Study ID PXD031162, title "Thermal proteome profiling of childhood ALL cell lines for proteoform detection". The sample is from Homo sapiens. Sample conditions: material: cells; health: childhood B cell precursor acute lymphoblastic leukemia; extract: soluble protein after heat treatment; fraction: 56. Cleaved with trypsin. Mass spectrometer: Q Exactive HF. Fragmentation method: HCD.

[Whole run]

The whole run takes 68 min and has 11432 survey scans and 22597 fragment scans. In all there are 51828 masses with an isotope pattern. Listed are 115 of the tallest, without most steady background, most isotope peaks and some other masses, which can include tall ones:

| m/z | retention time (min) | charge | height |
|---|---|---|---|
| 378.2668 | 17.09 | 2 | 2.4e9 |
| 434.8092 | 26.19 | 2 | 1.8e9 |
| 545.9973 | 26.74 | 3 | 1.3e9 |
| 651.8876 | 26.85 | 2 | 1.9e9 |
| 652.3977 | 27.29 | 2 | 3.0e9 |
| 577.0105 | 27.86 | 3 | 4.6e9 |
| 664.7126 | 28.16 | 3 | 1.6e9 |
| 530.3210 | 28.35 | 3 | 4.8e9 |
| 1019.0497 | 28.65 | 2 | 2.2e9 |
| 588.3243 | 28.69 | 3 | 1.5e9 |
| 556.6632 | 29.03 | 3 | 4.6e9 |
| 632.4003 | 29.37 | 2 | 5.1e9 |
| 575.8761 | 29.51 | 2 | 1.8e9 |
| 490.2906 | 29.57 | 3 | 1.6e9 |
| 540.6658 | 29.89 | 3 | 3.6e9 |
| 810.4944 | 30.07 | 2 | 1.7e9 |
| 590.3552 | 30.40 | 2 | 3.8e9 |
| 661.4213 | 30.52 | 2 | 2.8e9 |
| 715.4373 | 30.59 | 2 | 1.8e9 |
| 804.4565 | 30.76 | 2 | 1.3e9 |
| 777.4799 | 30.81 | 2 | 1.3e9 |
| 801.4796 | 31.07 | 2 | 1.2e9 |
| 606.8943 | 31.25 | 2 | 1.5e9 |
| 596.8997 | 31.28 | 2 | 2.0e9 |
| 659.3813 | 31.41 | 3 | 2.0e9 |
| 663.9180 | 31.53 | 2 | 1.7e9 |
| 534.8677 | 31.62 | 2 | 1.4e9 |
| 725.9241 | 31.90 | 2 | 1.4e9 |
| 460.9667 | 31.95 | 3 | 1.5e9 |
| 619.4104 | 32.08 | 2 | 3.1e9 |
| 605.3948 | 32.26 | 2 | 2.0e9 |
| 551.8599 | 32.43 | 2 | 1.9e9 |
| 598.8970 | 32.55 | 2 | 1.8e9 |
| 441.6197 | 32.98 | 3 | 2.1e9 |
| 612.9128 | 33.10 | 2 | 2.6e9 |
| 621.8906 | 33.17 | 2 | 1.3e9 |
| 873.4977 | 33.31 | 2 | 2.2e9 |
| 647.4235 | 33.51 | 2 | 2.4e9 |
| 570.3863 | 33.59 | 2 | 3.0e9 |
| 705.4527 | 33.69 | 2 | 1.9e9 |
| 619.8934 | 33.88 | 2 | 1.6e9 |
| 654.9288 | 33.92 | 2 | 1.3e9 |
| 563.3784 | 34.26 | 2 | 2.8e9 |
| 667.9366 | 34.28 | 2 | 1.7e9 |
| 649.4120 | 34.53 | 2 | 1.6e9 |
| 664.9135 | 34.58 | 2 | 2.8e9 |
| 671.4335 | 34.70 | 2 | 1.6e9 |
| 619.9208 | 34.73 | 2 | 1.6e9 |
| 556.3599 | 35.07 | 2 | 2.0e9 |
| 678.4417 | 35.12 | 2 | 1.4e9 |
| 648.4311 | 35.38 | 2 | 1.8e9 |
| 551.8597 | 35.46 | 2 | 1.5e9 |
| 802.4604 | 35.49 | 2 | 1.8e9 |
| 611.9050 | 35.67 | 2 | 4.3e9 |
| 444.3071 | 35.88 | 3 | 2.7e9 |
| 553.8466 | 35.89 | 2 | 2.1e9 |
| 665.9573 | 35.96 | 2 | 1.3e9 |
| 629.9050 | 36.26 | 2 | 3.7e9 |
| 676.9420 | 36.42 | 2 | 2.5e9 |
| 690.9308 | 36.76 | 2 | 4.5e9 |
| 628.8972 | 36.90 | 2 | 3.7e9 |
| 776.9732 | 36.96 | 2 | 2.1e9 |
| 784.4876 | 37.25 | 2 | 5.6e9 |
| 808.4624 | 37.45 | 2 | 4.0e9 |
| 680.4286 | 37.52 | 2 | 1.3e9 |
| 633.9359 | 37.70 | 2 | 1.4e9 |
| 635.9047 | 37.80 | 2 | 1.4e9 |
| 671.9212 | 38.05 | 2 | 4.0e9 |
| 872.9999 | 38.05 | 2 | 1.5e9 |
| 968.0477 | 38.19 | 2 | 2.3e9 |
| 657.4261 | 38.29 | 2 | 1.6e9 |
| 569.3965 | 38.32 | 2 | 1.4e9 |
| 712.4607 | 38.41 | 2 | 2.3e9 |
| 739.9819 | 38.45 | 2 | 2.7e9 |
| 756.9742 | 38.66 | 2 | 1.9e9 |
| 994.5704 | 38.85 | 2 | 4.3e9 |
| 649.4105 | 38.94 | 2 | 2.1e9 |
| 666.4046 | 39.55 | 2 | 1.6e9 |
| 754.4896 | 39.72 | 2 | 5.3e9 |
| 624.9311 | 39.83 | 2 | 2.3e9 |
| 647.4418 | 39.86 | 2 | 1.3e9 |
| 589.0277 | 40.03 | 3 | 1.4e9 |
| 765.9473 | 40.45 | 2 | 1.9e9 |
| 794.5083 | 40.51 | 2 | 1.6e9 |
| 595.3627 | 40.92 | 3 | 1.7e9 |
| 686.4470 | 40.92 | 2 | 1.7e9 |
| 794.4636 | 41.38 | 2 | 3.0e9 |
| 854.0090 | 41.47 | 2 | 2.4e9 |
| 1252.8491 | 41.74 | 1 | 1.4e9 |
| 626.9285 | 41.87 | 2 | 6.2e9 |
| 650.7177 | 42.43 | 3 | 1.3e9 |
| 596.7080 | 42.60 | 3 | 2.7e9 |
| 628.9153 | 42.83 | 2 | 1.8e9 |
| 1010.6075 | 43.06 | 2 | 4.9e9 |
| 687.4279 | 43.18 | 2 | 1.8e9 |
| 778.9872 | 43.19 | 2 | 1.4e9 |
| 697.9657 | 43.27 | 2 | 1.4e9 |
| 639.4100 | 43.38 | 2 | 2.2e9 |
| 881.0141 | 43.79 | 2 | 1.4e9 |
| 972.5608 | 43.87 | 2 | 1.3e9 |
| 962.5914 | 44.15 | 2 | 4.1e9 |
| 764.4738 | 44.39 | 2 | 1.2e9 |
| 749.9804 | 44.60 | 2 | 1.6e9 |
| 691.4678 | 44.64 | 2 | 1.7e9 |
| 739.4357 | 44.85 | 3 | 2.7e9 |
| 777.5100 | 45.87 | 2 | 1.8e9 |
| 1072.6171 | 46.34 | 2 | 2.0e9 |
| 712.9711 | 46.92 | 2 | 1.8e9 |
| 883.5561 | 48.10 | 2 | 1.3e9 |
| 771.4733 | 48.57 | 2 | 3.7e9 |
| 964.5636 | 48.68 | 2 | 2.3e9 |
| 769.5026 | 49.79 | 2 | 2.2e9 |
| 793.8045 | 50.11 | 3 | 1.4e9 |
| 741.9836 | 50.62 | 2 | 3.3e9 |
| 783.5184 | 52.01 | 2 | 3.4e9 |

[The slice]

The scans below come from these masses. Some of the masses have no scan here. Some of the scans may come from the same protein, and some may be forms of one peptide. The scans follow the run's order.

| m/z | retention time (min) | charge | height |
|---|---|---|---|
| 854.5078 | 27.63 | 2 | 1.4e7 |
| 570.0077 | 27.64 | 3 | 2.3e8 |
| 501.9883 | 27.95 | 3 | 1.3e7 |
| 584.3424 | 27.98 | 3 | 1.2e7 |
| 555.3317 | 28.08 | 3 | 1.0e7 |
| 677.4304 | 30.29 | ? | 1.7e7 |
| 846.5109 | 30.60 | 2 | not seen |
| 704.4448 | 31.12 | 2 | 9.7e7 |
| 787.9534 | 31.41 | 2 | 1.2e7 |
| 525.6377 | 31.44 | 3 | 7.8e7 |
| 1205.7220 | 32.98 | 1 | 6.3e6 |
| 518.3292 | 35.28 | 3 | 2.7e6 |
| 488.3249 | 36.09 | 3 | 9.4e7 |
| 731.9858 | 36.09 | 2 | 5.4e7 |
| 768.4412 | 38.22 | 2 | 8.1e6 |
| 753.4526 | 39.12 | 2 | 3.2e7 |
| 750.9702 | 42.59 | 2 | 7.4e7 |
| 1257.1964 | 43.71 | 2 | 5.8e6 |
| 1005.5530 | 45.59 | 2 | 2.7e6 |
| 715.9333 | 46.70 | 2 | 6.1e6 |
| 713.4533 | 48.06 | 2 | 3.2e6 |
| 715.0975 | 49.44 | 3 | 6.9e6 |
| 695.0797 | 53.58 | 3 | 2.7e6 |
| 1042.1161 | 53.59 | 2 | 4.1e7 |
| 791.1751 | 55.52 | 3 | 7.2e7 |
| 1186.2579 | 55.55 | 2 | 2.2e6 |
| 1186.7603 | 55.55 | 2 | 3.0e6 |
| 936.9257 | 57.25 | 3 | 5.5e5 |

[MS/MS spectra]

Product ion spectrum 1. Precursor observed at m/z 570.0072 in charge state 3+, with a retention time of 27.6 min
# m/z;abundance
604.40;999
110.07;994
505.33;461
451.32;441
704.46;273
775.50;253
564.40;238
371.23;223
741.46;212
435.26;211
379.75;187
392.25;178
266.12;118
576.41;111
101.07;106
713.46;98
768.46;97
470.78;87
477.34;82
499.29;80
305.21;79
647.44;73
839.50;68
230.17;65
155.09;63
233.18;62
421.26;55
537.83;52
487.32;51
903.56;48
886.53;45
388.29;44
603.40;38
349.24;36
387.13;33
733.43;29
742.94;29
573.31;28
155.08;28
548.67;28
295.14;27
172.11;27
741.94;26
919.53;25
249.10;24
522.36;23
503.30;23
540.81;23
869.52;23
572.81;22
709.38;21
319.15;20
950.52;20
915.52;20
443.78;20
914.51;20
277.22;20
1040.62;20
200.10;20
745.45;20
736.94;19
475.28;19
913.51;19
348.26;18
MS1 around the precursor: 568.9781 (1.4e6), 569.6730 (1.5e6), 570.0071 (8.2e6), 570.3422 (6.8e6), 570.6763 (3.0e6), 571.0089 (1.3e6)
Identified fragments: y1 +K[+304.2071] 451.32, y2 +L 564.40, y4 +GM[+15.9949] 768.46, y5 +A 839.50, b1 +[+304.2071]-S 392.25, b2 +I 505.33, b3 +V 604.40, b4 +H 741.46, b4²⁺ 371.23, b5 +Q 869.52, b5²⁺ 435.26, b6²⁺ +A 470.78, b7²⁺ +G 499.29, b8²⁺ +M[+15.9949] 572.81, y3-CH4SO 647.44, y4-CH4SO 704.46, y5-CH4SO 775.50, y6-CH4SO 903.56, y7-CH4SO 1040.62, b2-H2O 487.32, a2 477.34, a3 576.41, a4 713.46, precursor-CH4SO³⁺ 548.67, int. QA-CO 172.11, int. QA 200.10, int. HQ 266.12, imm(Q) 101.07, imm(H) 110.07, intact tag 305.21, b8²⁺ isotope 573.31
Sequence: [+304.2071]-SIVHQAGM[+15.9949]LK[+304.2071] (99%)
Source protein: Actin-related protein 2/3 complex subunit 2 (ARPC2, O15144)

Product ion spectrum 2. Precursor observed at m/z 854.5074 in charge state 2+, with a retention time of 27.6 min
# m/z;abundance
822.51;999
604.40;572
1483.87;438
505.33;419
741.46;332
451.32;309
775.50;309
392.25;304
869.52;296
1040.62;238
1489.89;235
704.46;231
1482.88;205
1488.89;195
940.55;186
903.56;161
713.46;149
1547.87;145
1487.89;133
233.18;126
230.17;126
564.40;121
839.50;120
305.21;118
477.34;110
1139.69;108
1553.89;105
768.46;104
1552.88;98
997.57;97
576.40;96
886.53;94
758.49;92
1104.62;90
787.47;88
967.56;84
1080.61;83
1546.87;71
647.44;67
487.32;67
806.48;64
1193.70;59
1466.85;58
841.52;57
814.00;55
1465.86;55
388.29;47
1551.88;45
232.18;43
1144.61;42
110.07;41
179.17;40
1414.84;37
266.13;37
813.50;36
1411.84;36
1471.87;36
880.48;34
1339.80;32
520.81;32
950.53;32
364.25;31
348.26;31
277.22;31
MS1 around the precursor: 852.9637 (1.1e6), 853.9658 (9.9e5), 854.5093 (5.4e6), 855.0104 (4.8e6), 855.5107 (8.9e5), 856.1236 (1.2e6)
Same neutral mass as scan 1, in a different charge state and at about the same time. Recurring here: that scan's b2, b3, b4, b5, y1, y2, y4 and y5.
Identified fragments: y1 +K[+304.2071] 451.32, y2 +L 564.40, y4 +GM[+15.9949] 768.46, y5 +A 839.50, y6 +Q 967.56, y7 +H 1104.62, b1 +[+304.2071]-S 392.25, b2 +I 505.33, b3 +V 604.40, b4 +H 741.46, b5 +Q 869.52, b6 +A 940.55, b7 +G 997.57, b8 +M[+15.9949] 1144.61, y3-CH4SO 647.44, y4-CH4SO 704.46, y5-CH4SO 775.50, y6-CH4SO 903.56, y6-NH3 950.53, y7-CH4SO 1040.62, y8-CH4SO 1139.69, b2-H2O 487.32, b8-CH4SO 1080.61, b9-CH4SO 1193.70, a1 364.25, a2 477.34, a3 576.40, a4 713.46, a5 841.52, precursor-CH4SO²⁺ 822.51, imm(H) 110.07, intact tag 305.21
Sequence: [+304.2071]-SIVHQAGM[+15.9949]LK[+304.2071] (99%)
Source protein: Actin-related protein 2/3 complex subunit 2 (ARPC2, O15144)

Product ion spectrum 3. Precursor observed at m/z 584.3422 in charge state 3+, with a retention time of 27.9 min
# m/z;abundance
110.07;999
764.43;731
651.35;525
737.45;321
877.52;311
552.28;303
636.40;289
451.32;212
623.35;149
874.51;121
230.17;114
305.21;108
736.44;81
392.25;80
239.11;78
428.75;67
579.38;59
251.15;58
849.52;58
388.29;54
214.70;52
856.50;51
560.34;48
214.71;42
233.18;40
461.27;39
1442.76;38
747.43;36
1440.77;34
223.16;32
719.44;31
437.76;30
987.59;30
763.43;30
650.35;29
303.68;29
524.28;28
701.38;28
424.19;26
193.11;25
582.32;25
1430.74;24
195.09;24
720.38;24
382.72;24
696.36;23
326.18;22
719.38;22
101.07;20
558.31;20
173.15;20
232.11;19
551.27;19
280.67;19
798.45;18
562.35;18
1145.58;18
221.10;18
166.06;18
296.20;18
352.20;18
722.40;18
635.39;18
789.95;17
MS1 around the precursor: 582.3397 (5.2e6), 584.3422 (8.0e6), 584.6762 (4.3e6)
Identified fragments: y1 +K[+304.2071] 451.32, y2 +Q 579.38, y3 +G 636.40, y4 +T 737.45, y5 +H 874.51, y5²⁺ 437.76, y6 +L 987.59, b1 +[+304.2071]-S 392.25, b2 +C[+57.0215] 552.28, b3 +V 651.35, b4 +L 764.43, b5 +L 877.52, b7²⁺ +HT 558.31, y2-NH3 562.35, y4-H2O 719.44, y5-H2O 856.50, y5-H2O²⁺ 428.75, a2 524.28, a3 623.35, a4 736.44, a5 849.52, int. HT-H2O 221.10, int. LH-CO 223.16, int. HT 239.11, int. LH 251.15, int. LHT 352.20, int. HTGQ 424.19, imm(Q) 101.07, imm(H) 110.07, intact tag 305.21
Sequence: [+304.2071]-SC[+57.0215]VLLHTGQK[+304.2071] (99%)
Source protein: Aldo-keto reductase family 1 member A1 (AKR1A1, P14550)

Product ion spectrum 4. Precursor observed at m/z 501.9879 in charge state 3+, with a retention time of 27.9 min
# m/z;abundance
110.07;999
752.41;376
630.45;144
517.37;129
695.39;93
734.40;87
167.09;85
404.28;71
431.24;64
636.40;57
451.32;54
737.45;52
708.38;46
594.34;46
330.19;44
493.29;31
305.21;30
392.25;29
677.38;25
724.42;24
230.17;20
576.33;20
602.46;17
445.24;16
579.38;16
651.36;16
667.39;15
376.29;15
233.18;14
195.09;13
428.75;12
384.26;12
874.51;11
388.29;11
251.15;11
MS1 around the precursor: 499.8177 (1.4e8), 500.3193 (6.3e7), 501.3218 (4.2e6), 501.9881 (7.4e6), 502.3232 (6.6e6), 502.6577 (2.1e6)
Relative to scan 3, this peptide measures about 247.06 Da lighter. The two peak together, so the shorter may have broken off the longer in the ion source. The peaks in common include scan 3's y1, y2, y3, y4 and y5. Moved by the same mass: scan 3's b3 to 404.28 (b1 here), b4 to 517.37 (b2 here), b5 to 630.45 (b3 here).
Identified fragments: y1 +K[+304.2071] 451.32, y2 +Q 579.38, y3 +G 636.40, y4 +T 737.45, y5 +H 874.51, b1 +[+304.2071]-V 404.28, b2 +L 517.37, b3 +L 630.45, b4²⁺ +H 384.26, y5-H2O²⁺ 428.75, a1 376.29, a3 602.46, int. LH 251.15, imm(H) 110.07, intact tag 305.21
Sequence: [+304.2071]-VLLHTGQK[+304.2071] (99%)
Source protein: Aldo-keto reductase family 1 member A1 (AKR1A1, P14550)

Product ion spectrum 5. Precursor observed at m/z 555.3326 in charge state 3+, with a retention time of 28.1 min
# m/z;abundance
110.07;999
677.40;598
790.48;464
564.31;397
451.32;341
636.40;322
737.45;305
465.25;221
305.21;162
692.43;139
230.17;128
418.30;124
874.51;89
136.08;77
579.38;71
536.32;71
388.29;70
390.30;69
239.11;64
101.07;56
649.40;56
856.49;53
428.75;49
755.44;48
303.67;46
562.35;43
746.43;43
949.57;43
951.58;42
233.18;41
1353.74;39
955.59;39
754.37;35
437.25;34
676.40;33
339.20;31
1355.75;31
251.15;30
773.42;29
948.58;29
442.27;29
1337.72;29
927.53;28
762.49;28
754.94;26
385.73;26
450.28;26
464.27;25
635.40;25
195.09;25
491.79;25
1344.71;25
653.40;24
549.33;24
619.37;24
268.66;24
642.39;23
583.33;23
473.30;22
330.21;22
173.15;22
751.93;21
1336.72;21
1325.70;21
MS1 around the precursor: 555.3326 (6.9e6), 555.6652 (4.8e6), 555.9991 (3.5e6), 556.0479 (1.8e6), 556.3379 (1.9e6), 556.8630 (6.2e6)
Compared with scan 3, the neutral mass is about 87.03 Da lighter. Recurring here: that scan's y1, y2, y3, y4 and y5. Moved by the same mass: that scan's b2 to 465.25 (b1 here), b3 to 564.31 (b2 here), b4 to 677.40 (b3 here), b5 to 790.48 (b4 here).
Identified fragments: y1 +K[+304.2071] 451.32, y2 +Q 579.38, y3 +G 636.40, y4 +T 737.45, y5 +H 874.51, b1 +[+304.2071]-C[+57.0215] 465.25, b2 +V 564.31, b3 +L 677.40, b4 +L 790.48, b5 +H 927.53, b5²⁺ 464.27, y2-NH3 562.35, y3-NH3 619.37, y5-H2O 856.49, y5-H2O²⁺ 428.75, a1 437.25, a2 536.32, a3 649.40, a4 762.49, precursor-H2O³⁺ 549.33, int. HT 239.11, int. LH 251.15, imm(Q) 101.07, imm(H) 110.07, intact tag 305.21
Sequence: [+304.2071]-C[+57.0215]VLLHTGQK[+304.2071] (99%)
Source protein: Aldo-keto reductase family 1 member A1 (AKR1A1, P14550)

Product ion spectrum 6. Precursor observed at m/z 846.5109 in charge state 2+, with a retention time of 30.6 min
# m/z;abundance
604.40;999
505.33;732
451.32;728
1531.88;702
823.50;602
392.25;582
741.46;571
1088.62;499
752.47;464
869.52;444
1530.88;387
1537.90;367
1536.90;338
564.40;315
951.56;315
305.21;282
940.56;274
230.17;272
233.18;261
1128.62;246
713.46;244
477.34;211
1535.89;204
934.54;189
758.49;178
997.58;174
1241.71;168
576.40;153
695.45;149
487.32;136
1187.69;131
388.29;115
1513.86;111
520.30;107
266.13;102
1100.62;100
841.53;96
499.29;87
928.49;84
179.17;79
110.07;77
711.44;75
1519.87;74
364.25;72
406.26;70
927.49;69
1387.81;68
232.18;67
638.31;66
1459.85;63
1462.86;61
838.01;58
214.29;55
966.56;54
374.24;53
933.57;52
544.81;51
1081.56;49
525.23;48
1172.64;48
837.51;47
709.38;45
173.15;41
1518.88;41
Against scan 1, the neutral mass is about 15.99 Da lighter. Recurring here: that scan's b1, b2, b3, b4, b5, b7²⁺, y1 and y2. Shifted by that mass: scan 1's y4 to 752.47, y5 to 823.50.
Identified fragments: y1 +K[+304.2071] 451.32, y2 +L 564.40, y3 +M 695.45, y4 +G 752.47, y5 +A 823.50, y6 +Q 951.56, y7 +H 1088.62, y7²⁺ 544.81, y8 +V 1187.69, b1 +[+304.2071]-S 392.25, b2 +I 505.33, b3 +V 604.40, b4 +H 741.46, b5 +Q 869.52, b6 +A 940.56, b7 +G 997.58, b7²⁺ 499.29, b8 +M 1128.62, b9 +L 1241.71, y6-NH3 934.54, b2-H2O 487.32, a1 364.25, a2 477.34, a3 576.40, a4 713.46, a5 841.53, a8 1100.62, precursor-H2O²⁺ 837.51, int. HQ 266.13, imm(H) 110.07, intact tag 305.21, precursor-H2O²⁺ isotope 838.01
Sequence: [+304.2071]-SIVHQAGMLK[+304.2071] (99%)
Source protein: Actin-related protein 2/3 complex subunit 2 (ARPC2, O15144)

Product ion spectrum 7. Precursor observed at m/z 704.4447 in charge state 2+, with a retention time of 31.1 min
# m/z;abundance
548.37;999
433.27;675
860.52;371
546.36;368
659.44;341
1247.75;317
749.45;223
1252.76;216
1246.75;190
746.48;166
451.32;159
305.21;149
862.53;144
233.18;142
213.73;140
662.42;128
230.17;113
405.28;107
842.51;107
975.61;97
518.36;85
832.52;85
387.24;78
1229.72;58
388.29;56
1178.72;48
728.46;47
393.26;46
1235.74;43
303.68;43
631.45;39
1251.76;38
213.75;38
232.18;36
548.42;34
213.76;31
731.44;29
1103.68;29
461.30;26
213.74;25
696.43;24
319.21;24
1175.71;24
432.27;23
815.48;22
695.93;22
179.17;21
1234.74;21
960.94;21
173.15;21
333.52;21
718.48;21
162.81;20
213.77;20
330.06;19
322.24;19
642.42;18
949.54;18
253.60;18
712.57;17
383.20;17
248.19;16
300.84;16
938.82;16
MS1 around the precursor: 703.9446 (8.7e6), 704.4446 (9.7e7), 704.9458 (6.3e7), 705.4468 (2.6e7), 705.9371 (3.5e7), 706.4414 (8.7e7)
Identified fragments: y1 +K[+304.2071] 451.32, y2 +P 548.37, y3 +N 662.42, y4 +S 749.45, y5 +L 862.53, y6 +I 975.61, b1 +[+304.2071]-Q 433.27, b2 +I 546.36, b3 +L 659.44, b4 +S 746.48, b5 +N 860.52, y4-H2O 731.44, b4-H2O 728.46, b5-H2O 842.51, a1 405.28, a2 518.36, a3 631.45, a4 718.48, a5 832.52, precursor-NH3²⁺ 695.93, intact tag 305.21, precursor-NH3²⁺ isotope 696.43
Sequence: [+304.2071]-QILSNPK[+304.2071] (99%)
Source protein: N-alpha-acetyltransferase 15, NatA auxiliary subunit (NAA15, Q9BXJ9)

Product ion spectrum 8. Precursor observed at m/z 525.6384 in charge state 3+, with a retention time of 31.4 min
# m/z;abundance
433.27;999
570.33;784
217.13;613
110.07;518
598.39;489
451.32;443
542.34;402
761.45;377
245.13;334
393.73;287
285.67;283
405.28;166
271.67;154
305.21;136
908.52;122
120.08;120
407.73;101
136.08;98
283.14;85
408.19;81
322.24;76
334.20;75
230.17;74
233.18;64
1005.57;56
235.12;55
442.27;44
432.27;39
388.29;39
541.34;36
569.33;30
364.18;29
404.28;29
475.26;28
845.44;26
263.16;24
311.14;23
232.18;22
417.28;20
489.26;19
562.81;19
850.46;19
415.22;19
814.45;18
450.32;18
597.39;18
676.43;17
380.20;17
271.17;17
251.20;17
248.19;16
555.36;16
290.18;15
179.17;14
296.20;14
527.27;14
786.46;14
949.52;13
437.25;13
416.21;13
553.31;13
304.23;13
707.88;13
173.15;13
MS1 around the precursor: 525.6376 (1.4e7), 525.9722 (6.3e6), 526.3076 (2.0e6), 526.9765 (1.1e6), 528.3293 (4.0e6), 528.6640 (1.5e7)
Identified fragments: y1 +K[+304.2071] 451.32, y2 +F 598.39, y3 +Y 761.45, y4 +F 908.52, y5 +P 1005.57, b1 +[+304.2071]-Q 433.27, b2 +H 570.33, b2²⁺ 285.67, b3²⁺ +P 334.20, b4 +F 814.45, b4²⁺ 407.73, b5²⁺ +Y 489.26, b2-NH3 553.31, a1 405.28, a2 542.34, a4 786.46, int. PF-CO 217.13, int. HP 235.12, int. PF 245.13, int. FY-CO 283.14, int. FY 311.14, int. PFY 408.19, imm(H) 110.07, imm(F) 120.08, imm(Y) 136.08, intact tag 305.21
Sequence: [+304.2071]-QHPFYFK[+304.2071] (99%)
Source protein: N-alpha-acetyltransferase 15, NatA auxiliary subunit (NAA15, Q9BXJ9)

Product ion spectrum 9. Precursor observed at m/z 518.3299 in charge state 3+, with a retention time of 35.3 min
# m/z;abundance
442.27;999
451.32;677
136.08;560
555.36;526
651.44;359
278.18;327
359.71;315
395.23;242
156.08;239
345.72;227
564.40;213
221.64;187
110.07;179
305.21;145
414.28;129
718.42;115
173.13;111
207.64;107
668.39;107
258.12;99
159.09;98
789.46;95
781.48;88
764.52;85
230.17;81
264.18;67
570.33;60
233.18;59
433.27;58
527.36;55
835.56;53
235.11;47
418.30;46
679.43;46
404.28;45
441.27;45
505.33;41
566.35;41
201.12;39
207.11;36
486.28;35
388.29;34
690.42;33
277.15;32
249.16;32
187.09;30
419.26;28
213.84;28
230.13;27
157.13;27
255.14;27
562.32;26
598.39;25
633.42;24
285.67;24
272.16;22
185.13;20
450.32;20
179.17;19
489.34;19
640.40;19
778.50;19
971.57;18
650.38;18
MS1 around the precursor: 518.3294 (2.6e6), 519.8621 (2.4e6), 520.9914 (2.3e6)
Identified fragments: y1 +K[+304.2071] 451.32, y2 +I 564.40, y3 +S 651.44, y4 +L 764.52, y5 +A 835.56, b1 +[+304.2071]-H 442.27, b1²⁺ 221.64, b2 +L 555.36, b2²⁺ 278.18, b3 +Y 718.42, b3²⁺ 359.71, b4 +A 789.46, b4²⁺ 395.23, y3-H2O 633.42, b6-H2O 971.57, b6-H2O²⁺ 486.28, a1 414.28, a2 527.36, a3 690.42, int. AL-CO 157.13, int. LS-CO 173.13, int. AL 185.13, int. LS 201.12, int. YA-CO 207.11, int. YA 235.11, int. LY-CO 249.16, int. ALS 272.16, int. LY 277.15, imm(H) 110.07, imm(Y) 136.08, intact tag 305.21
Sequence: [+304.2071]-HLYALSIK[+304.2071] (99%)
Source protein: 5'-AMP-activated protein kinase subunit beta-1 (PRKAB1, Q9Y478) (or a close relative)

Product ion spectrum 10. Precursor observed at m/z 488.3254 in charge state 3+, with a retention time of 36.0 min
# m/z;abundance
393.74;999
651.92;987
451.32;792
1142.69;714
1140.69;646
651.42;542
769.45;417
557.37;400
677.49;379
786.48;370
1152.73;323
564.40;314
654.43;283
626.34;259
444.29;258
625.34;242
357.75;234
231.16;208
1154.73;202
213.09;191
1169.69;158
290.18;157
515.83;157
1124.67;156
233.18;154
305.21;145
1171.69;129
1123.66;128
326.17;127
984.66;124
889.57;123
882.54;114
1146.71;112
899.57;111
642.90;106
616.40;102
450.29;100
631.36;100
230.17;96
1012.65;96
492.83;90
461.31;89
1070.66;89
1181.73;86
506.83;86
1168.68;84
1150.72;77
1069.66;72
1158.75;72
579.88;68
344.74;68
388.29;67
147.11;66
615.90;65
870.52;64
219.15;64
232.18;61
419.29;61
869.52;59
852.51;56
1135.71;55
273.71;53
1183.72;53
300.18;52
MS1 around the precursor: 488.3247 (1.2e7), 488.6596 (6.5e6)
Identified fragments: y1 +K[+304.2071] 451.32, y2 +I 564.40, y3 +L 677.49, y5 +PD 889.57, b1 +[+304.2071]-R 461.31, b1²⁺ 231.16, b4 +LPD 786.48, b4²⁺ 393.74, b5 +L 899.57, b5²⁺ 450.29, b6 +I 1012.65, b6²⁺ 506.83, b2-NH3 557.37, b3-NH3 654.43, b4-NH3 769.45, b5-NH3 882.54, a6 984.66, int. LPD 326.17, intact tag 305.21
Sequence: [+304.2071]-RLPDLIK[+304.2071] (98%)
Source protein: Glutamine--fructose-6-phosphate aminotransferase [isomerizing] 1 (GFPT1, Q06210)

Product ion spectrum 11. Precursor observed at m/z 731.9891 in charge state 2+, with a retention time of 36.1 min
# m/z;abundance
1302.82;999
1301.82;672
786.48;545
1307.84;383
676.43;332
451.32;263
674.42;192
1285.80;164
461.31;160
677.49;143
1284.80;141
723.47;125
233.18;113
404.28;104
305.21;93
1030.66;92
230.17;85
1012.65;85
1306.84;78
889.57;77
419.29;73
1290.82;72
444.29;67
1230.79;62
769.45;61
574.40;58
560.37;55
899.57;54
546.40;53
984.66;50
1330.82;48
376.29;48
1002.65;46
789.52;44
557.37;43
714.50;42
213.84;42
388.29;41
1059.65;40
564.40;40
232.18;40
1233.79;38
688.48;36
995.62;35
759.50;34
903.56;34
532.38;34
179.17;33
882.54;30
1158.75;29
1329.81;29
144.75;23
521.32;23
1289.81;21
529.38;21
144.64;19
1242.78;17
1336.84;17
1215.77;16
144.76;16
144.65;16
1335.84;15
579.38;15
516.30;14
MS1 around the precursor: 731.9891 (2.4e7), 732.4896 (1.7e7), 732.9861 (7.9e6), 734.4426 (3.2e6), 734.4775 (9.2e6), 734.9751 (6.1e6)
The same neutral mass as scan 10, at another charge and at about the same time. The peaks in common include scan 10's b1, b4, b5, b6, y1, y2, y3 and y5.
Identified fragments: y1 +K[+304.2071] 451.32, y2 +I 564.40, y3 +L 677.49, y5 +PD 889.57, y6 +L 1002.65, b1 +[+304.2071]-R 461.31, b2 +L 574.40, b4 +PD 786.48, b5 +L 899.57, b6 +I 1012.65, b2-NH3 557.37, b4-NH3 769.45, b5-NH3 882.54, b6-NH3 995.62, a2 546.40, a6 984.66, precursor-NH3²⁺ 723.47, intact tag 305.21
Sequence: [+304.2071]-RLPDLIK[+304.2071] (90%)
Source protein: Glutamine--fructose-6-phosphate aminotransferase [isomerizing] 1 (GFPT1, Q06210)

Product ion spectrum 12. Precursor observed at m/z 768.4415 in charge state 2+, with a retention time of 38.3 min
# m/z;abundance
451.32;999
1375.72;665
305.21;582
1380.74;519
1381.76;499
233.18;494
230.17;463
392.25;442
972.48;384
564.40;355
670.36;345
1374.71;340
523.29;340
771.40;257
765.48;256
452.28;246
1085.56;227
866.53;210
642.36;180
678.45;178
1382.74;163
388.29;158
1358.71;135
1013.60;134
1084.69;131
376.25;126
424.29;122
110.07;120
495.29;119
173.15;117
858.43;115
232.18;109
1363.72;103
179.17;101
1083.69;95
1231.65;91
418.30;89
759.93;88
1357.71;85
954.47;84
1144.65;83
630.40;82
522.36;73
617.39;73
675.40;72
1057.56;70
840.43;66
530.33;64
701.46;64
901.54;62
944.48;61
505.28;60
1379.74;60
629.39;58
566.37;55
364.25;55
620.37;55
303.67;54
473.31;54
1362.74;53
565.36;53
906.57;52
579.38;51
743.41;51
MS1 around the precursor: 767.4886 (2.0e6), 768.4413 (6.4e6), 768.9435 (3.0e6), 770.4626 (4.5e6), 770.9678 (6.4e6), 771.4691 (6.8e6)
Identified fragments: y1 +K[+304.2071] 451.32, y2 +L 564.40, y3 +N 678.45, y4 +S 765.48, y5 +T 866.53, y6 +F 1013.60, b1 +[+304.2071]-S 392.25, b2 +M 523.29, b3 +F 670.36, b4 +T 771.40, b5 +S 858.43, b6 +N 972.48, b7 +L 1085.56, b2-H2O 505.28, b5-H2O 840.43, b6-H2O 954.47, a1 364.25, a2 495.29, a3 642.36, a4 743.41, a6 944.48, precursor-NH3²⁺ 759.93, intact tag 305.21
Sequence: [+304.2071]-SMFTSNLK[+304.2071] (99%)
Source protein: Kelch repeat and BTB domain-containing protein 4 (KBTBD4, Q9NVX7)

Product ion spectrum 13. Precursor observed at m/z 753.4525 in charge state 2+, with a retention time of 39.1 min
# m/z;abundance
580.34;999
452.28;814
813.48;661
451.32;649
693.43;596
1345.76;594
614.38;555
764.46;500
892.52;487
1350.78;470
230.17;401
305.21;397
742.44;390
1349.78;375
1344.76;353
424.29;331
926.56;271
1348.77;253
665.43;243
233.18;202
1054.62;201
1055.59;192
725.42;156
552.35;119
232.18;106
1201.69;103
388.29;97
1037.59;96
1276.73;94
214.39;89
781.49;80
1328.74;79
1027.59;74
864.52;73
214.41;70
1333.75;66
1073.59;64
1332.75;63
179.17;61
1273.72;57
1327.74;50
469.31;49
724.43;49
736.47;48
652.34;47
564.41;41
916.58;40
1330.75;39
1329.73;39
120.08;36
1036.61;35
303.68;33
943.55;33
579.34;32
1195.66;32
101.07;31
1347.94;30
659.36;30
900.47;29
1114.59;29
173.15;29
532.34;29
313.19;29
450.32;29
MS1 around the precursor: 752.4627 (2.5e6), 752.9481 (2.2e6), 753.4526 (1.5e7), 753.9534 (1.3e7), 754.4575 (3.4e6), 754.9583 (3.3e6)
Identified fragments: y1 +K[+304.2071] 451.32, y2 +Y 614.38, y3 +Q 742.44, y4 +A 813.48, y5 +I 926.56, y6 +Q 1054.62, b1 +[+304.2071]-F 452.28, b2 +Q 580.34, b3 +I 693.43, b4 +A 764.46, b5 +Q 892.52, b6 +Y 1055.59, y3-H2O 724.43, y3-NH3 725.42, a1 424.29, a2 552.35, a3 665.43, a4 736.47, a5 864.52, a6 1027.59, int. QIA 313.19, imm(Q) 101.07, imm(F) 120.08, intact tag 305.21
Sequence: [+304.2071]-FQIAQYK[+304.2071] (99%)
Source protein: Thymidine kinase, cytosolic (TK1, P04183)

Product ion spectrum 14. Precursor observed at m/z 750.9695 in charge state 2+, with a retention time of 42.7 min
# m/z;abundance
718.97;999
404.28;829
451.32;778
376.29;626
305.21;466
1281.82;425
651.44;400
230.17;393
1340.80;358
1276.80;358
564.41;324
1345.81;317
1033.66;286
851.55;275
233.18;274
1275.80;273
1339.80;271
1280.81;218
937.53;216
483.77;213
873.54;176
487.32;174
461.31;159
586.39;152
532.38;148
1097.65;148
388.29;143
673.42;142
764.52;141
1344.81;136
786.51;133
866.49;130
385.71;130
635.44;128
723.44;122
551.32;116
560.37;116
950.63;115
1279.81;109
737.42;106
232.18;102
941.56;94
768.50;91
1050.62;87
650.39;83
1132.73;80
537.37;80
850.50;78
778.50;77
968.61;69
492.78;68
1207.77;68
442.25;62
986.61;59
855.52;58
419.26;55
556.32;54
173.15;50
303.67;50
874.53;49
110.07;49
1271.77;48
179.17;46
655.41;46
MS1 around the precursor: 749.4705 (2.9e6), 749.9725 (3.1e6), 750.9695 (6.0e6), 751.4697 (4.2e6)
Identified fragments: y1 +K[+304.2071] 451.32, y2 +L 564.41, y3 +S 651.44, y4 +I 764.52, y5 +S 851.55, y6 +V 950.63, y7 +M[+15.9949] 1097.65, b1 +[+304.2071]-V 404.28, b2 +M[+15.9949] 551.32, b3 +V 650.39, b4 +S 737.42, b5 +I 850.50, b6 +S 937.53, b7 +L 1050.62, y7-CH4SO 1033.66, b2-CH4SO 487.32, b3-CH4SO 586.39, b4-CH4SO 673.42, b5-CH4SO 786.51, b6-CH4SO 873.54, b7-CH4SO 986.61, a1 376.29, precursor-CH4SO²⁺ 718.97, intact tag 305.21
Sequence: [+304.2071]-VM[+15.9949]VSISLK[+304.2071] (99%)
Source protein: Actin-related protein 2/3 complex subunit 2 (ARPC2, O15144)

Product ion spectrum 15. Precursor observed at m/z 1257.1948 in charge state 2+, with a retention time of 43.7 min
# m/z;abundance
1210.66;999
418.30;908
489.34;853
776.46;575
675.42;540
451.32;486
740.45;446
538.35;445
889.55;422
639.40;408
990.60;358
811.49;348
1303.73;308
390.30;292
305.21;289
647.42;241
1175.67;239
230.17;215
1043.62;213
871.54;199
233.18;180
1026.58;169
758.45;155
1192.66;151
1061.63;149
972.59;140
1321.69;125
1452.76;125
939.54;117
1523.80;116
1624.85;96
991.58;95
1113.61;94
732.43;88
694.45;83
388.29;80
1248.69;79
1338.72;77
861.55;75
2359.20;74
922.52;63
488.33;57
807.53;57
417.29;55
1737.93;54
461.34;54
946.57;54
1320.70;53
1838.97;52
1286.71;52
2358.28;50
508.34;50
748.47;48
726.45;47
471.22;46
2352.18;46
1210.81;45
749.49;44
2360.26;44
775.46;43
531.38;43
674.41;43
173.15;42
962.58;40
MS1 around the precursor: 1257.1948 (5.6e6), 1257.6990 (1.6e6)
Identified fragments: y1 +K[+304.2071] 451.32, y2 +S 538.35, y3 +T 639.40, y4 +T 740.45, y5 +A 811.49, y6 +Q 939.54, y7 +S 1026.58, y8 +S 1113.61, y9 +P 1210.66, y10 +Q 1338.72, y11 +N 1452.76, y12 +A 1523.80, y13 +T 1624.85, y14 +L 1737.93, y15 +T 1838.97, b1 +[+304.2071]-L 418.30, b2 +A 489.34, b3 +W 675.42, b4 +T 776.46, b5 +L 889.55, b6 +T 990.60, b7 +A 1061.63, b8 +N 1175.67, b9 +Q 1303.73, y6-NH3 922.52, y9-H2O 1192.66, y10-H2O 1320.70, y10-NH3 1321.69, b4-H2O 758.45, b5-H2O 871.54, b6-H2O 972.59, b7-H2O 1043.62, b9-NH3 1286.71, a1 390.30, a2 461.34, a3 647.42, a4 748.47, a5 861.55, precursor-NH3²⁺ 1248.69, int. PSSQA 471.22, intact tag 305.21
Sequence: [+304.2071]-LAWTLTANQPSSQATTSK[+304.2071] (99%)
Source protein: Gamma-tubulin complex component 3 (TUBGCP3, Q96CW5)

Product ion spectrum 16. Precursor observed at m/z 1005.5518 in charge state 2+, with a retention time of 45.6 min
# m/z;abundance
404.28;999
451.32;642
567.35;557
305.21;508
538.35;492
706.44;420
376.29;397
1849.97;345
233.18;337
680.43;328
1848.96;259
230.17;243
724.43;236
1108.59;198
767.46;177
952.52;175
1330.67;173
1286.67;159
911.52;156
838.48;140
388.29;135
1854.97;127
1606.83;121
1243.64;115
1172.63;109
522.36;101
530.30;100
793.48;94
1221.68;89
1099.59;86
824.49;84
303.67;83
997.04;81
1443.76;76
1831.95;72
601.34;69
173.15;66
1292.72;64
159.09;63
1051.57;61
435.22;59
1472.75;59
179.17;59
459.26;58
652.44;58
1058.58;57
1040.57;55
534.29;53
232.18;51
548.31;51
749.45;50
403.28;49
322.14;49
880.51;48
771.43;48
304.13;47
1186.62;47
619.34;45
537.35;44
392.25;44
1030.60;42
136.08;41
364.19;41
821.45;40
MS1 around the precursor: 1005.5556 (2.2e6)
Identified fragments: y1 +K[+304.2071] 451.32, y2 +S 538.35, y3 +W 724.43, y4 +N 838.48, y5 +N 952.52, y6 +F 1099.59, y7 +S 1186.62, y8 +G 1243.64, y9 +S 1330.67, y10 +L 1443.76, y11 +Y 1606.83, b1 +[+304.2071]-V 404.28, b2 +Y 567.35, b3 +L 680.43, b4 +S 767.46, b5 +G 824.49, b6 +S 911.52, b7 +F 1058.58, b8 +N 1172.63, b9 +N 1286.67, b10 +W 1472.75, y4-NH3 821.45, b4-H2O 749.45, b7-H2O 1040.57, a1 376.29, a3 652.44, a7 1030.60, precursor-NH3²⁺ 997.04, int. YLS 364.19, imm(Y) 136.08, imm(W) 159.09, intact tag 305.21
Sequence: [+304.2071]-VYLSGSFNNWSK[+304.2071] (99%)
Source protein: 5'-AMP-activated protein kinase subunit beta-1 (PRKAB1, Q9Y478)

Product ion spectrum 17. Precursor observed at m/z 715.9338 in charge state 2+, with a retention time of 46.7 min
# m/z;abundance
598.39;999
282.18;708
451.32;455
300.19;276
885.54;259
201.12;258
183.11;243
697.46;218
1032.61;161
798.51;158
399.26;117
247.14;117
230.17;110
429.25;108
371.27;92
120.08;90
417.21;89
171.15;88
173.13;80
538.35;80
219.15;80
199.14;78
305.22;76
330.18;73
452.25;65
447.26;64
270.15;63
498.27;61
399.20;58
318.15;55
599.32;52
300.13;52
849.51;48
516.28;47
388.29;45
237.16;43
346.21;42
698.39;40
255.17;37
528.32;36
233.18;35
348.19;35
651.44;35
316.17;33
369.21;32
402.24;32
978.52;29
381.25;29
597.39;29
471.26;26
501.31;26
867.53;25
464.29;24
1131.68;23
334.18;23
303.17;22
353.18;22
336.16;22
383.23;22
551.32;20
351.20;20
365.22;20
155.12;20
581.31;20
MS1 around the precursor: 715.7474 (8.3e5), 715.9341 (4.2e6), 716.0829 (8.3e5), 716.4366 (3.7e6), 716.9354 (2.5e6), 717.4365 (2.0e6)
Identified fragments: y1 +K[+304.2071] 451.32, y2 +F 598.39, y3 +V 697.46, y4 +T 798.51, y5 +S 885.54, y6 +F 1032.61, y7 +V 1131.68, b2 +VT 201.12, b3 +V 300.19, b4 +V 399.26, y5-H2O 867.53, b2-H2O 183.11, b3-H2O 282.18, b4-H2O 381.25, b5-H2O 528.32, a2 173.13, a4 371.27, int. VV-CO 171.15, int. VV 199.14, int. VF-CO 219.15, int. VF 247.14, int. VFS-H2O 316.17, int. FST-H2O 318.15, int. TVF-H2O 330.18, int. VFS 334.18, int. FST 336.16, int. VVF 346.21, int. TVF 348.19, int. TVVF 447.26, imm(F) 120.08, intact tag 305.22
Sequence: VTVVFSTVFK[+304.2071] (99%)
Source protein: Actin-related protein 2/3 complex subunit 2 (ARPC2, O15144)

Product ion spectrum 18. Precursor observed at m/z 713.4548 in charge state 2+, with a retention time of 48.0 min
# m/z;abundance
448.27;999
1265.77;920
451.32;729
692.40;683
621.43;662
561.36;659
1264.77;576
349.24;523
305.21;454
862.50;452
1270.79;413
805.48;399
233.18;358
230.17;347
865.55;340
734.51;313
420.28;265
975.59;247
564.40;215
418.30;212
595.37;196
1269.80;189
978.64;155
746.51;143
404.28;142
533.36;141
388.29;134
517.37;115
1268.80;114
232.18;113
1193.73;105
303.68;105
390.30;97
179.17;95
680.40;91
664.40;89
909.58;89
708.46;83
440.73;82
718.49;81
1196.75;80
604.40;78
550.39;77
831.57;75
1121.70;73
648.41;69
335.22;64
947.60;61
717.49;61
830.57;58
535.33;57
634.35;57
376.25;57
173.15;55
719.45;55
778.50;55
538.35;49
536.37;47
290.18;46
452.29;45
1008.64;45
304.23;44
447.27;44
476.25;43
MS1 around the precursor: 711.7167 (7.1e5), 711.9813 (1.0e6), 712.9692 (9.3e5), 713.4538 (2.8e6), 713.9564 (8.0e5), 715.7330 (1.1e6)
Identified fragments: y1 +K[+304.2071] 451.32, y2 +L 564.40, y3 +G 621.43, y4 +L 734.51, y5 +M 865.55, y6 +I 978.64, b1 +[+304.2071]-E[+14.0157] 448.27, b2 +I 561.36, b3 +M 692.40, b4 +L 805.48, b5 +G 862.50, b6 +L 975.59, y3-NH3 604.40, y4-NH3 717.49, a1 420.28, a2 533.36, a3 664.40, a6 947.60, intact tag 305.21
Sequence: [+304.2071]-E[+14.0157]IMLGLK[+304.2071] (90%)
Source protein: Glutamine--fructose-6-phosphate aminotransferase [isomerizing] 1 (GFPT1, Q06210)

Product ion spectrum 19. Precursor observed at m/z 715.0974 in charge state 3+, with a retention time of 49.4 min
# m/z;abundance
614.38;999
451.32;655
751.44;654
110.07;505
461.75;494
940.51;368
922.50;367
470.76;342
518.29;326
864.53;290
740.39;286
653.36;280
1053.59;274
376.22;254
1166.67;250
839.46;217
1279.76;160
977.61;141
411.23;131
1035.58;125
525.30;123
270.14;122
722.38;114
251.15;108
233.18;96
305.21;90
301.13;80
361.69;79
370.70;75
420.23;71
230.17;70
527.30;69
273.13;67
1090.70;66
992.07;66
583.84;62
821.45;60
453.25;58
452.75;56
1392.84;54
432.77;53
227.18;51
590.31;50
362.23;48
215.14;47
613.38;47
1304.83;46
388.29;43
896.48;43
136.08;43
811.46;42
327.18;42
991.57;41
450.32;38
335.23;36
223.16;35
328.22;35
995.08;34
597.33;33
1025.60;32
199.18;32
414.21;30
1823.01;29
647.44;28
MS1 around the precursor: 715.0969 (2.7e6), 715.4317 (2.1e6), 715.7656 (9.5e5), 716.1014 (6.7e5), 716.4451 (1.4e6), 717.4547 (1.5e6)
Identified fragments: y1 +K[+304.2071] 451.32, y2 +Y 614.38, y3 +H 751.44, y3²⁺ 376.22, y4 +L 864.53, y4²⁺ 432.77, y5 +L 977.61, y6 +L 1090.70, y8 +TL 1304.83, b1 +[+304.2071]-G 362.23, b2 +Y 525.30, b3 +Q 653.36, b4 +S 740.39, b5 +V 839.46, b6 +T 940.51, b7 +L 1053.59, b8 +L 1166.67, b9 +L 1279.76, b10 +L 1392.84, b4-H2O 722.38, b5-H2O 821.45, b6-H2O 922.50, b7-H2O 1035.58, a5 811.46, a7 1025.60, int. LL-CO 199.18, int. TL 215.14, int. LH-CO 223.16, int. LL 227.18, int. LH 251.15, int. HY-CO 273.13, int. HY 301.13, int. TLL 328.22, int. LHY 414.21, int. LLHY 527.30, imm(H) 110.07, imm(Y) 136.08, intact tag 305.21
Sequence: [+304.2071]-GYQSVTLLLLHYK[+304.2071] (99%)
Source protein: Ankyrin repeat domain-containing protein 27 (ANKRD27, Q96NW4)

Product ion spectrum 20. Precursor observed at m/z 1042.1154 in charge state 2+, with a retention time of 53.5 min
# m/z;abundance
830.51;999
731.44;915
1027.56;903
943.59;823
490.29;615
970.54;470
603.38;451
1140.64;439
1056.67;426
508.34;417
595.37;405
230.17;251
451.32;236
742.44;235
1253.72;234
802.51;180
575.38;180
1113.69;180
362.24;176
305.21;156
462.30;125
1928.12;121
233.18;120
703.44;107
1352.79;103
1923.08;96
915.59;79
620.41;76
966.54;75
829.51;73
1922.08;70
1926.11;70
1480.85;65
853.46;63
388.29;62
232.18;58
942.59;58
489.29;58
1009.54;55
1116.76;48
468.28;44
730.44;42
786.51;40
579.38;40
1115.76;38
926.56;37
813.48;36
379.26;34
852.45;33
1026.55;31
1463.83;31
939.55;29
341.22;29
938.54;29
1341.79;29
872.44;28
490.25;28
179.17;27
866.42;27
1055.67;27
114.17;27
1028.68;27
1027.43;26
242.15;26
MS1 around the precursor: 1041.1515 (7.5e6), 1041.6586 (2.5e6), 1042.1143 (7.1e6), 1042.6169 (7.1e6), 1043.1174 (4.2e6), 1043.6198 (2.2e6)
Identified fragments: y1 +K[+304.2071] 451.32, y2 +G 508.34, y3 +S 595.37, y4 +F 742.44, y6 +PM 970.54, y7 +G 1027.56, y8 +L 1140.64, y9 +I 1253.72, y10 +V 1352.79, y11 +Q 1480.85, b1 +[+304.2071]-G 362.24, b2 +Q 490.29, b3 +I 603.38, b4 +Q 731.44, b5 +V 830.51, b6 +I 943.59, b7 +L 1056.67, b8 +G 1113.69, b10 +PM 1341.79, y7-H2O 1009.54, y11-NH3 1463.83, b5-NH3 813.48, b6-NH3 926.56, a2 462.30, a3 575.38, a4 703.44, a5 802.51, a6 915.59, a7 1028.68, int. QI 242.15, int. IQV 341.22, intact tag 305.21
Sequence: [+304.2071]-GQIQVILGPMFSGK[+304.2071] (99%)
Source protein: Thymidine kinase, cytosolic (TK1, P04183)

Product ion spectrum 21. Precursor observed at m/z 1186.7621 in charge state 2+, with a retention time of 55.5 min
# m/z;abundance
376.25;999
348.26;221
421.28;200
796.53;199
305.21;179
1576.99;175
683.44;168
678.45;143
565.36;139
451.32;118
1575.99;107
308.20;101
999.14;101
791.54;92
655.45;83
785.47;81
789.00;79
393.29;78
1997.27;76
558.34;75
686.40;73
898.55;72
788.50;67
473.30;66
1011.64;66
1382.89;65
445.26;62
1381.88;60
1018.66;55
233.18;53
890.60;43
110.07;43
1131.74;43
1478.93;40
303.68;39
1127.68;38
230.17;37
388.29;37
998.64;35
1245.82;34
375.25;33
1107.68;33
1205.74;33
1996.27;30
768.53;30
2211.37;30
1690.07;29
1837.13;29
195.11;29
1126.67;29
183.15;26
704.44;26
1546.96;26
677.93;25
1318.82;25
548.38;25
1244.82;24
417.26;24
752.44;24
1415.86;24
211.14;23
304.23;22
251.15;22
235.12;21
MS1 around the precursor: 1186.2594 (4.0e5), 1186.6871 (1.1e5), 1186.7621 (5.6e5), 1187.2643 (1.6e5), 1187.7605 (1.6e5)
Identified fragments: y1 +K[+304.2071] 451.32, y2 +N 565.36, y3 +L 678.45, y4 +I 791.54, y5 +V 890.60, y6 +Q 1018.66, y7 +L 1131.74, y8 +L 1244.82, y9 +H 1381.88, y10 +P 1478.93, y11 +P 1575.99, y11²⁺ 788.50, y15 1996.27, y15²⁺ 998.64, b1 +[+304.2071]-A 376.25, b2 +P 473.30, b4 +PI 683.44, b5 +L 796.53, b8 +PPH 1127.68, a1 348.26, a4 655.45, a5 768.53, int. PI-CO 183.15, int. PP 195.11, int. PI 211.14, int. PH 235.12, int. HL 251.15, int. PPI 308.20, int. PPIL 421.28, int. LPPH 445.26, int. PPHLL 558.34, int. PPHLLQ 686.40, imm(H) 110.07, intact tag 305.21, y11²⁺ isotope 789.00, y15²⁺ isotope 999.14, y8 isotope 1245.82, y9 isotope 1382.89, y11 isotope 1576.99, y15 isotope 1997.27
Sequence: [+304.2071]-APPILPPHLLQVILNK[+304.2071] via the M+1 peak (99%)
Source protein: 5'-AMP-activated protein kinase subunit beta-1 (PRKAB1, Q9Y478)

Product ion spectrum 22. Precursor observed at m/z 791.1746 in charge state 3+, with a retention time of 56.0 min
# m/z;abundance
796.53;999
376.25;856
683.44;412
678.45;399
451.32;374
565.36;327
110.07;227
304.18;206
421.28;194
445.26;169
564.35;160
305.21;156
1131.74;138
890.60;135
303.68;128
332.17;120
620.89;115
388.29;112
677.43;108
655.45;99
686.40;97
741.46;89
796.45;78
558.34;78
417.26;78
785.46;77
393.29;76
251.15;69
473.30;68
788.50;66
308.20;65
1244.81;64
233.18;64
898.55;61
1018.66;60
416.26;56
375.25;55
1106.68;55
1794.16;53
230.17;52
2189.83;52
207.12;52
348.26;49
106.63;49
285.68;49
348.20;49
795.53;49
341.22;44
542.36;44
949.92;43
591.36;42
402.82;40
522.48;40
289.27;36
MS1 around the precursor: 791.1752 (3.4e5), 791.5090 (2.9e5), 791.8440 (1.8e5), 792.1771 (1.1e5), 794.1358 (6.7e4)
Identified fragments: y1 +K[+304.2071] 451.32, y2 +N 565.36, y3 +L 678.45, y5 +VI 890.60, y6 +Q 1018.66, y7 +L 1131.74, y8 +L 1244.81, y11²⁺ +PPH 788.50, b1 +[+304.2071]-A 376.25, b2 +P 473.30, b4 +PI 683.44, b5 +L 796.53, b8²⁺ +PPH 564.35, b9²⁺ +L 620.89, b10²⁺ +L 677.43, b11²⁺ +Q 741.46, a1 348.26, a3 542.36, a4 655.45, int. HL 251.15, int. PPI 308.20, int. PPH 332.17, int. LQV 341.22, int. PHL 348.20, int. PPIL 421.28, int. LPPH 445.26, int. PPHLL 558.34, int. PPHLLQ 686.40, imm(H) 110.07, intact tag 305.21
Sequence: [+304.2071]-APPILPPHLLQVILNK[+304.2071] (99%)
Source protein: 5'-AMP-activated protein kinase subunit beta-1 (PRKAB1, Q9Y478)

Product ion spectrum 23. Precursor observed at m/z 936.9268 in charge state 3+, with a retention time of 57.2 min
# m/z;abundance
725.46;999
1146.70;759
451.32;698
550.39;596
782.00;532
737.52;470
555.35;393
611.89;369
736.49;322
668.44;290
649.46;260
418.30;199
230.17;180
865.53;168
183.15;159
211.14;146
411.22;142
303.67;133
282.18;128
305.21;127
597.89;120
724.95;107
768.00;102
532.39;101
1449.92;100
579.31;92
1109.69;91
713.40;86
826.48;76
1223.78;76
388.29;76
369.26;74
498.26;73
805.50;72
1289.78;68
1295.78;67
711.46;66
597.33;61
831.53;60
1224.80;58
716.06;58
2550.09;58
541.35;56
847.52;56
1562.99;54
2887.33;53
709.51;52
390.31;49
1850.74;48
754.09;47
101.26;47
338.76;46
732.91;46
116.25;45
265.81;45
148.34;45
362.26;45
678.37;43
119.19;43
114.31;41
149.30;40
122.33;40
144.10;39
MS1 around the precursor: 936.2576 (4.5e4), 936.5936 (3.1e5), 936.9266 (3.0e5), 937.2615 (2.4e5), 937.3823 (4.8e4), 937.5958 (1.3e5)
Identified fragments: y1 +K[+304.2071] 451.32, y2 +V 550.39, y3 +V 649.46, y4 +S 736.49, y5 +E 865.53, y8 +PLA 1146.70, b1 +[+304.2071]-K[+304.2071] 737.52, b1²⁺ 369.26, b5 1109.69, b5²⁺ 555.35, b6²⁺ +I 611.89, b7²⁺ +L 668.44, b8 +N 1449.92, b8²⁺ 725.46, b9 +L 1562.99, b9²⁺ 782.00, b10²⁺ +V 831.53, y5-H2O 847.52, a1 709.51, int. PL-CO 183.15, int. PL 211.14, int. PLA 282.18, int. PLAE 411.22, int. PLAES 498.26, int. PLAESV 597.33, intact tag 305.21
Sequence: [+304.2071]-K[+304.2071]PFGAILNLVPLAESVVK[+304.2071] via the M+1 peak (99%)
Source protein: Thymidine kinase, cytosolic (TK1, P04183)

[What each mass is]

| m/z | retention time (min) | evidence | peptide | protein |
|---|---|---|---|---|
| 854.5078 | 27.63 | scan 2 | [+304.2071]-SIVHQAGM[+15.9949]LK[+304.2071] | ARPC2 |
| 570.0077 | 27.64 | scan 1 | [+304.2071]-SIVHQAGM[+15.9949]LK[+304.2071] | ARPC2 |
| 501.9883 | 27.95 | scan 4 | [+304.2071]-VLLHTGQK[+304.2071] | AKR1A1 |
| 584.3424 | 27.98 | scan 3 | [+304.2071]-SC[+57.0215]VLLHTGQK[+304.2071] | AKR1A1 |
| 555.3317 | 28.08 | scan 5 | [+304.2071]-C[+57.0215]VLLHTGQK[+304.2071] | AKR1A1 |
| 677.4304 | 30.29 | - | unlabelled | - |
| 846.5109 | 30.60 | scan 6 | [+304.2071]-SIVHQAGMLK[+304.2071] | ARPC2 |
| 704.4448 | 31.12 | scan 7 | [+304.2071]-QILSNPK[+304.2071] | NAA15 |
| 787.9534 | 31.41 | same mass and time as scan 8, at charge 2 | [+304.2071]-QHPFYFK[+304.2071] | NAA15 |
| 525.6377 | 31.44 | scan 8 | [+304.2071]-QHPFYFK[+304.2071] | NAA15 |
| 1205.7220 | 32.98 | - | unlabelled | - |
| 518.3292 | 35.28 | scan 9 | [+304.2071]-HLYALSIK[+304.2071] | PRKAB1 (or a close relative) |
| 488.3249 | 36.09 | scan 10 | [+304.2071]-RLPDLIK[+304.2071] | GFPT1 |
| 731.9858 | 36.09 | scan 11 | [+304.2071]-RLPDLIK[+304.2071] | GFPT1 |
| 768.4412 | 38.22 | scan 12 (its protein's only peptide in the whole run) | [+304.2071]-SMFTSNLK[+304.2071] | KBTBD4 (rests on one peptide) |
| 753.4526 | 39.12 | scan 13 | [+304.2071]-FQIAQYK[+304.2071] | TK1 |
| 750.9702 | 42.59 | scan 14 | [+304.2071]-VM[+15.9949]VSISLK[+304.2071] | ARPC2 |
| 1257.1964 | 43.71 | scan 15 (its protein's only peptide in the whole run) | [+304.2071]-LAWTLTANQPSSQATTSK[+304.2071] | TUBGCP3 (rests on one peptide) |
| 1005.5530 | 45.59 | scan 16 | [+304.2071]-VYLSGSFNNWSK[+304.2071] | PRKAB1 |
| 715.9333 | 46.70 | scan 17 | VTVVFSTVFK[+304.2071] | ARPC2 |
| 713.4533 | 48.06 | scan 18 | [+304.2071]-E[+14.0157]IMLGLK[+304.2071] | GFPT1 |
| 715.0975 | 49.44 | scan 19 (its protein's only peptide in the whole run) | [+304.2071]-GYQSVTLLLLHYK[+304.2071] | ANKRD27 (rests on one peptide) |
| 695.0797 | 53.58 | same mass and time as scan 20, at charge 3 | [+304.2071]-GQIQVILGPMFSGK[+304.2071] | TK1 |
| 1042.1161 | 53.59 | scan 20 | [+304.2071]-GQIQVILGPMFSGK[+304.2071] | TK1 |
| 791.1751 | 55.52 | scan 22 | [+304.2071]-APPILPPHLLQVILNK[+304.2071] | PRKAB1 |
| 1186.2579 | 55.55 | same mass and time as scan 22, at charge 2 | [+304.2071]-APPILPPHLLQVILNK[+304.2071] | PRKAB1 |
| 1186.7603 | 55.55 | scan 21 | [+304.2071]-APPILPPHLLQVILNK[+304.2071] via the M+1 peak | PRKAB1 |
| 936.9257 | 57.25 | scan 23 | [+304.2071]-K[+304.2071]PFGAILNLVPLAESVVK[+304.2071] via the M+1 peak | TK1 |

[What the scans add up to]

- Scans 1, 2, 6, 14 and 17: 3 peptides of Actin-related protein 2/3 complex subunit 2 (ARPC2, O15144). These scans cover residues 55-62, 108-117 and 161-170 of its 300 residues.
- Scans 3, 4 and 5: 3 peptides of Aldo-keto reductase family 1 member A1 (AKR1A1, P14550). These scans cover residues 4-13 of its 325 residues.
- Scans 7 and 8: 2 peptides of N-alpha-acetyltransferase 15, NatA auxiliary subunit (NAA15, Q9BXJ9). These scans cover residues 35-41 and 550-556 of its 866 residues.
- Scans 9, 16, 21 and 22: 3 peptides of 5'-AMP-activated protein kinase subunit beta-1 (PRKAB1, Q9Y478). These scans cover residues 91-102, 202-217 and 238-245 of its 270 residues. 1 of the peptides could also come from a close relative.
- Scans 10, 11 and 18: 2 peptides of Glutamine--fructose-6-phosphate aminotransferase [isomerizing] 1 (GFPT1, Q06210). These scans cover residues 523-536 of its 699 residues.
- Scans 13, 20 and 23: 3 peptides of Thymidine kinase, cytosolic (TK1, P04183). These scans cover residues 19-32, 43-49 and 131-148 of its 234 residues.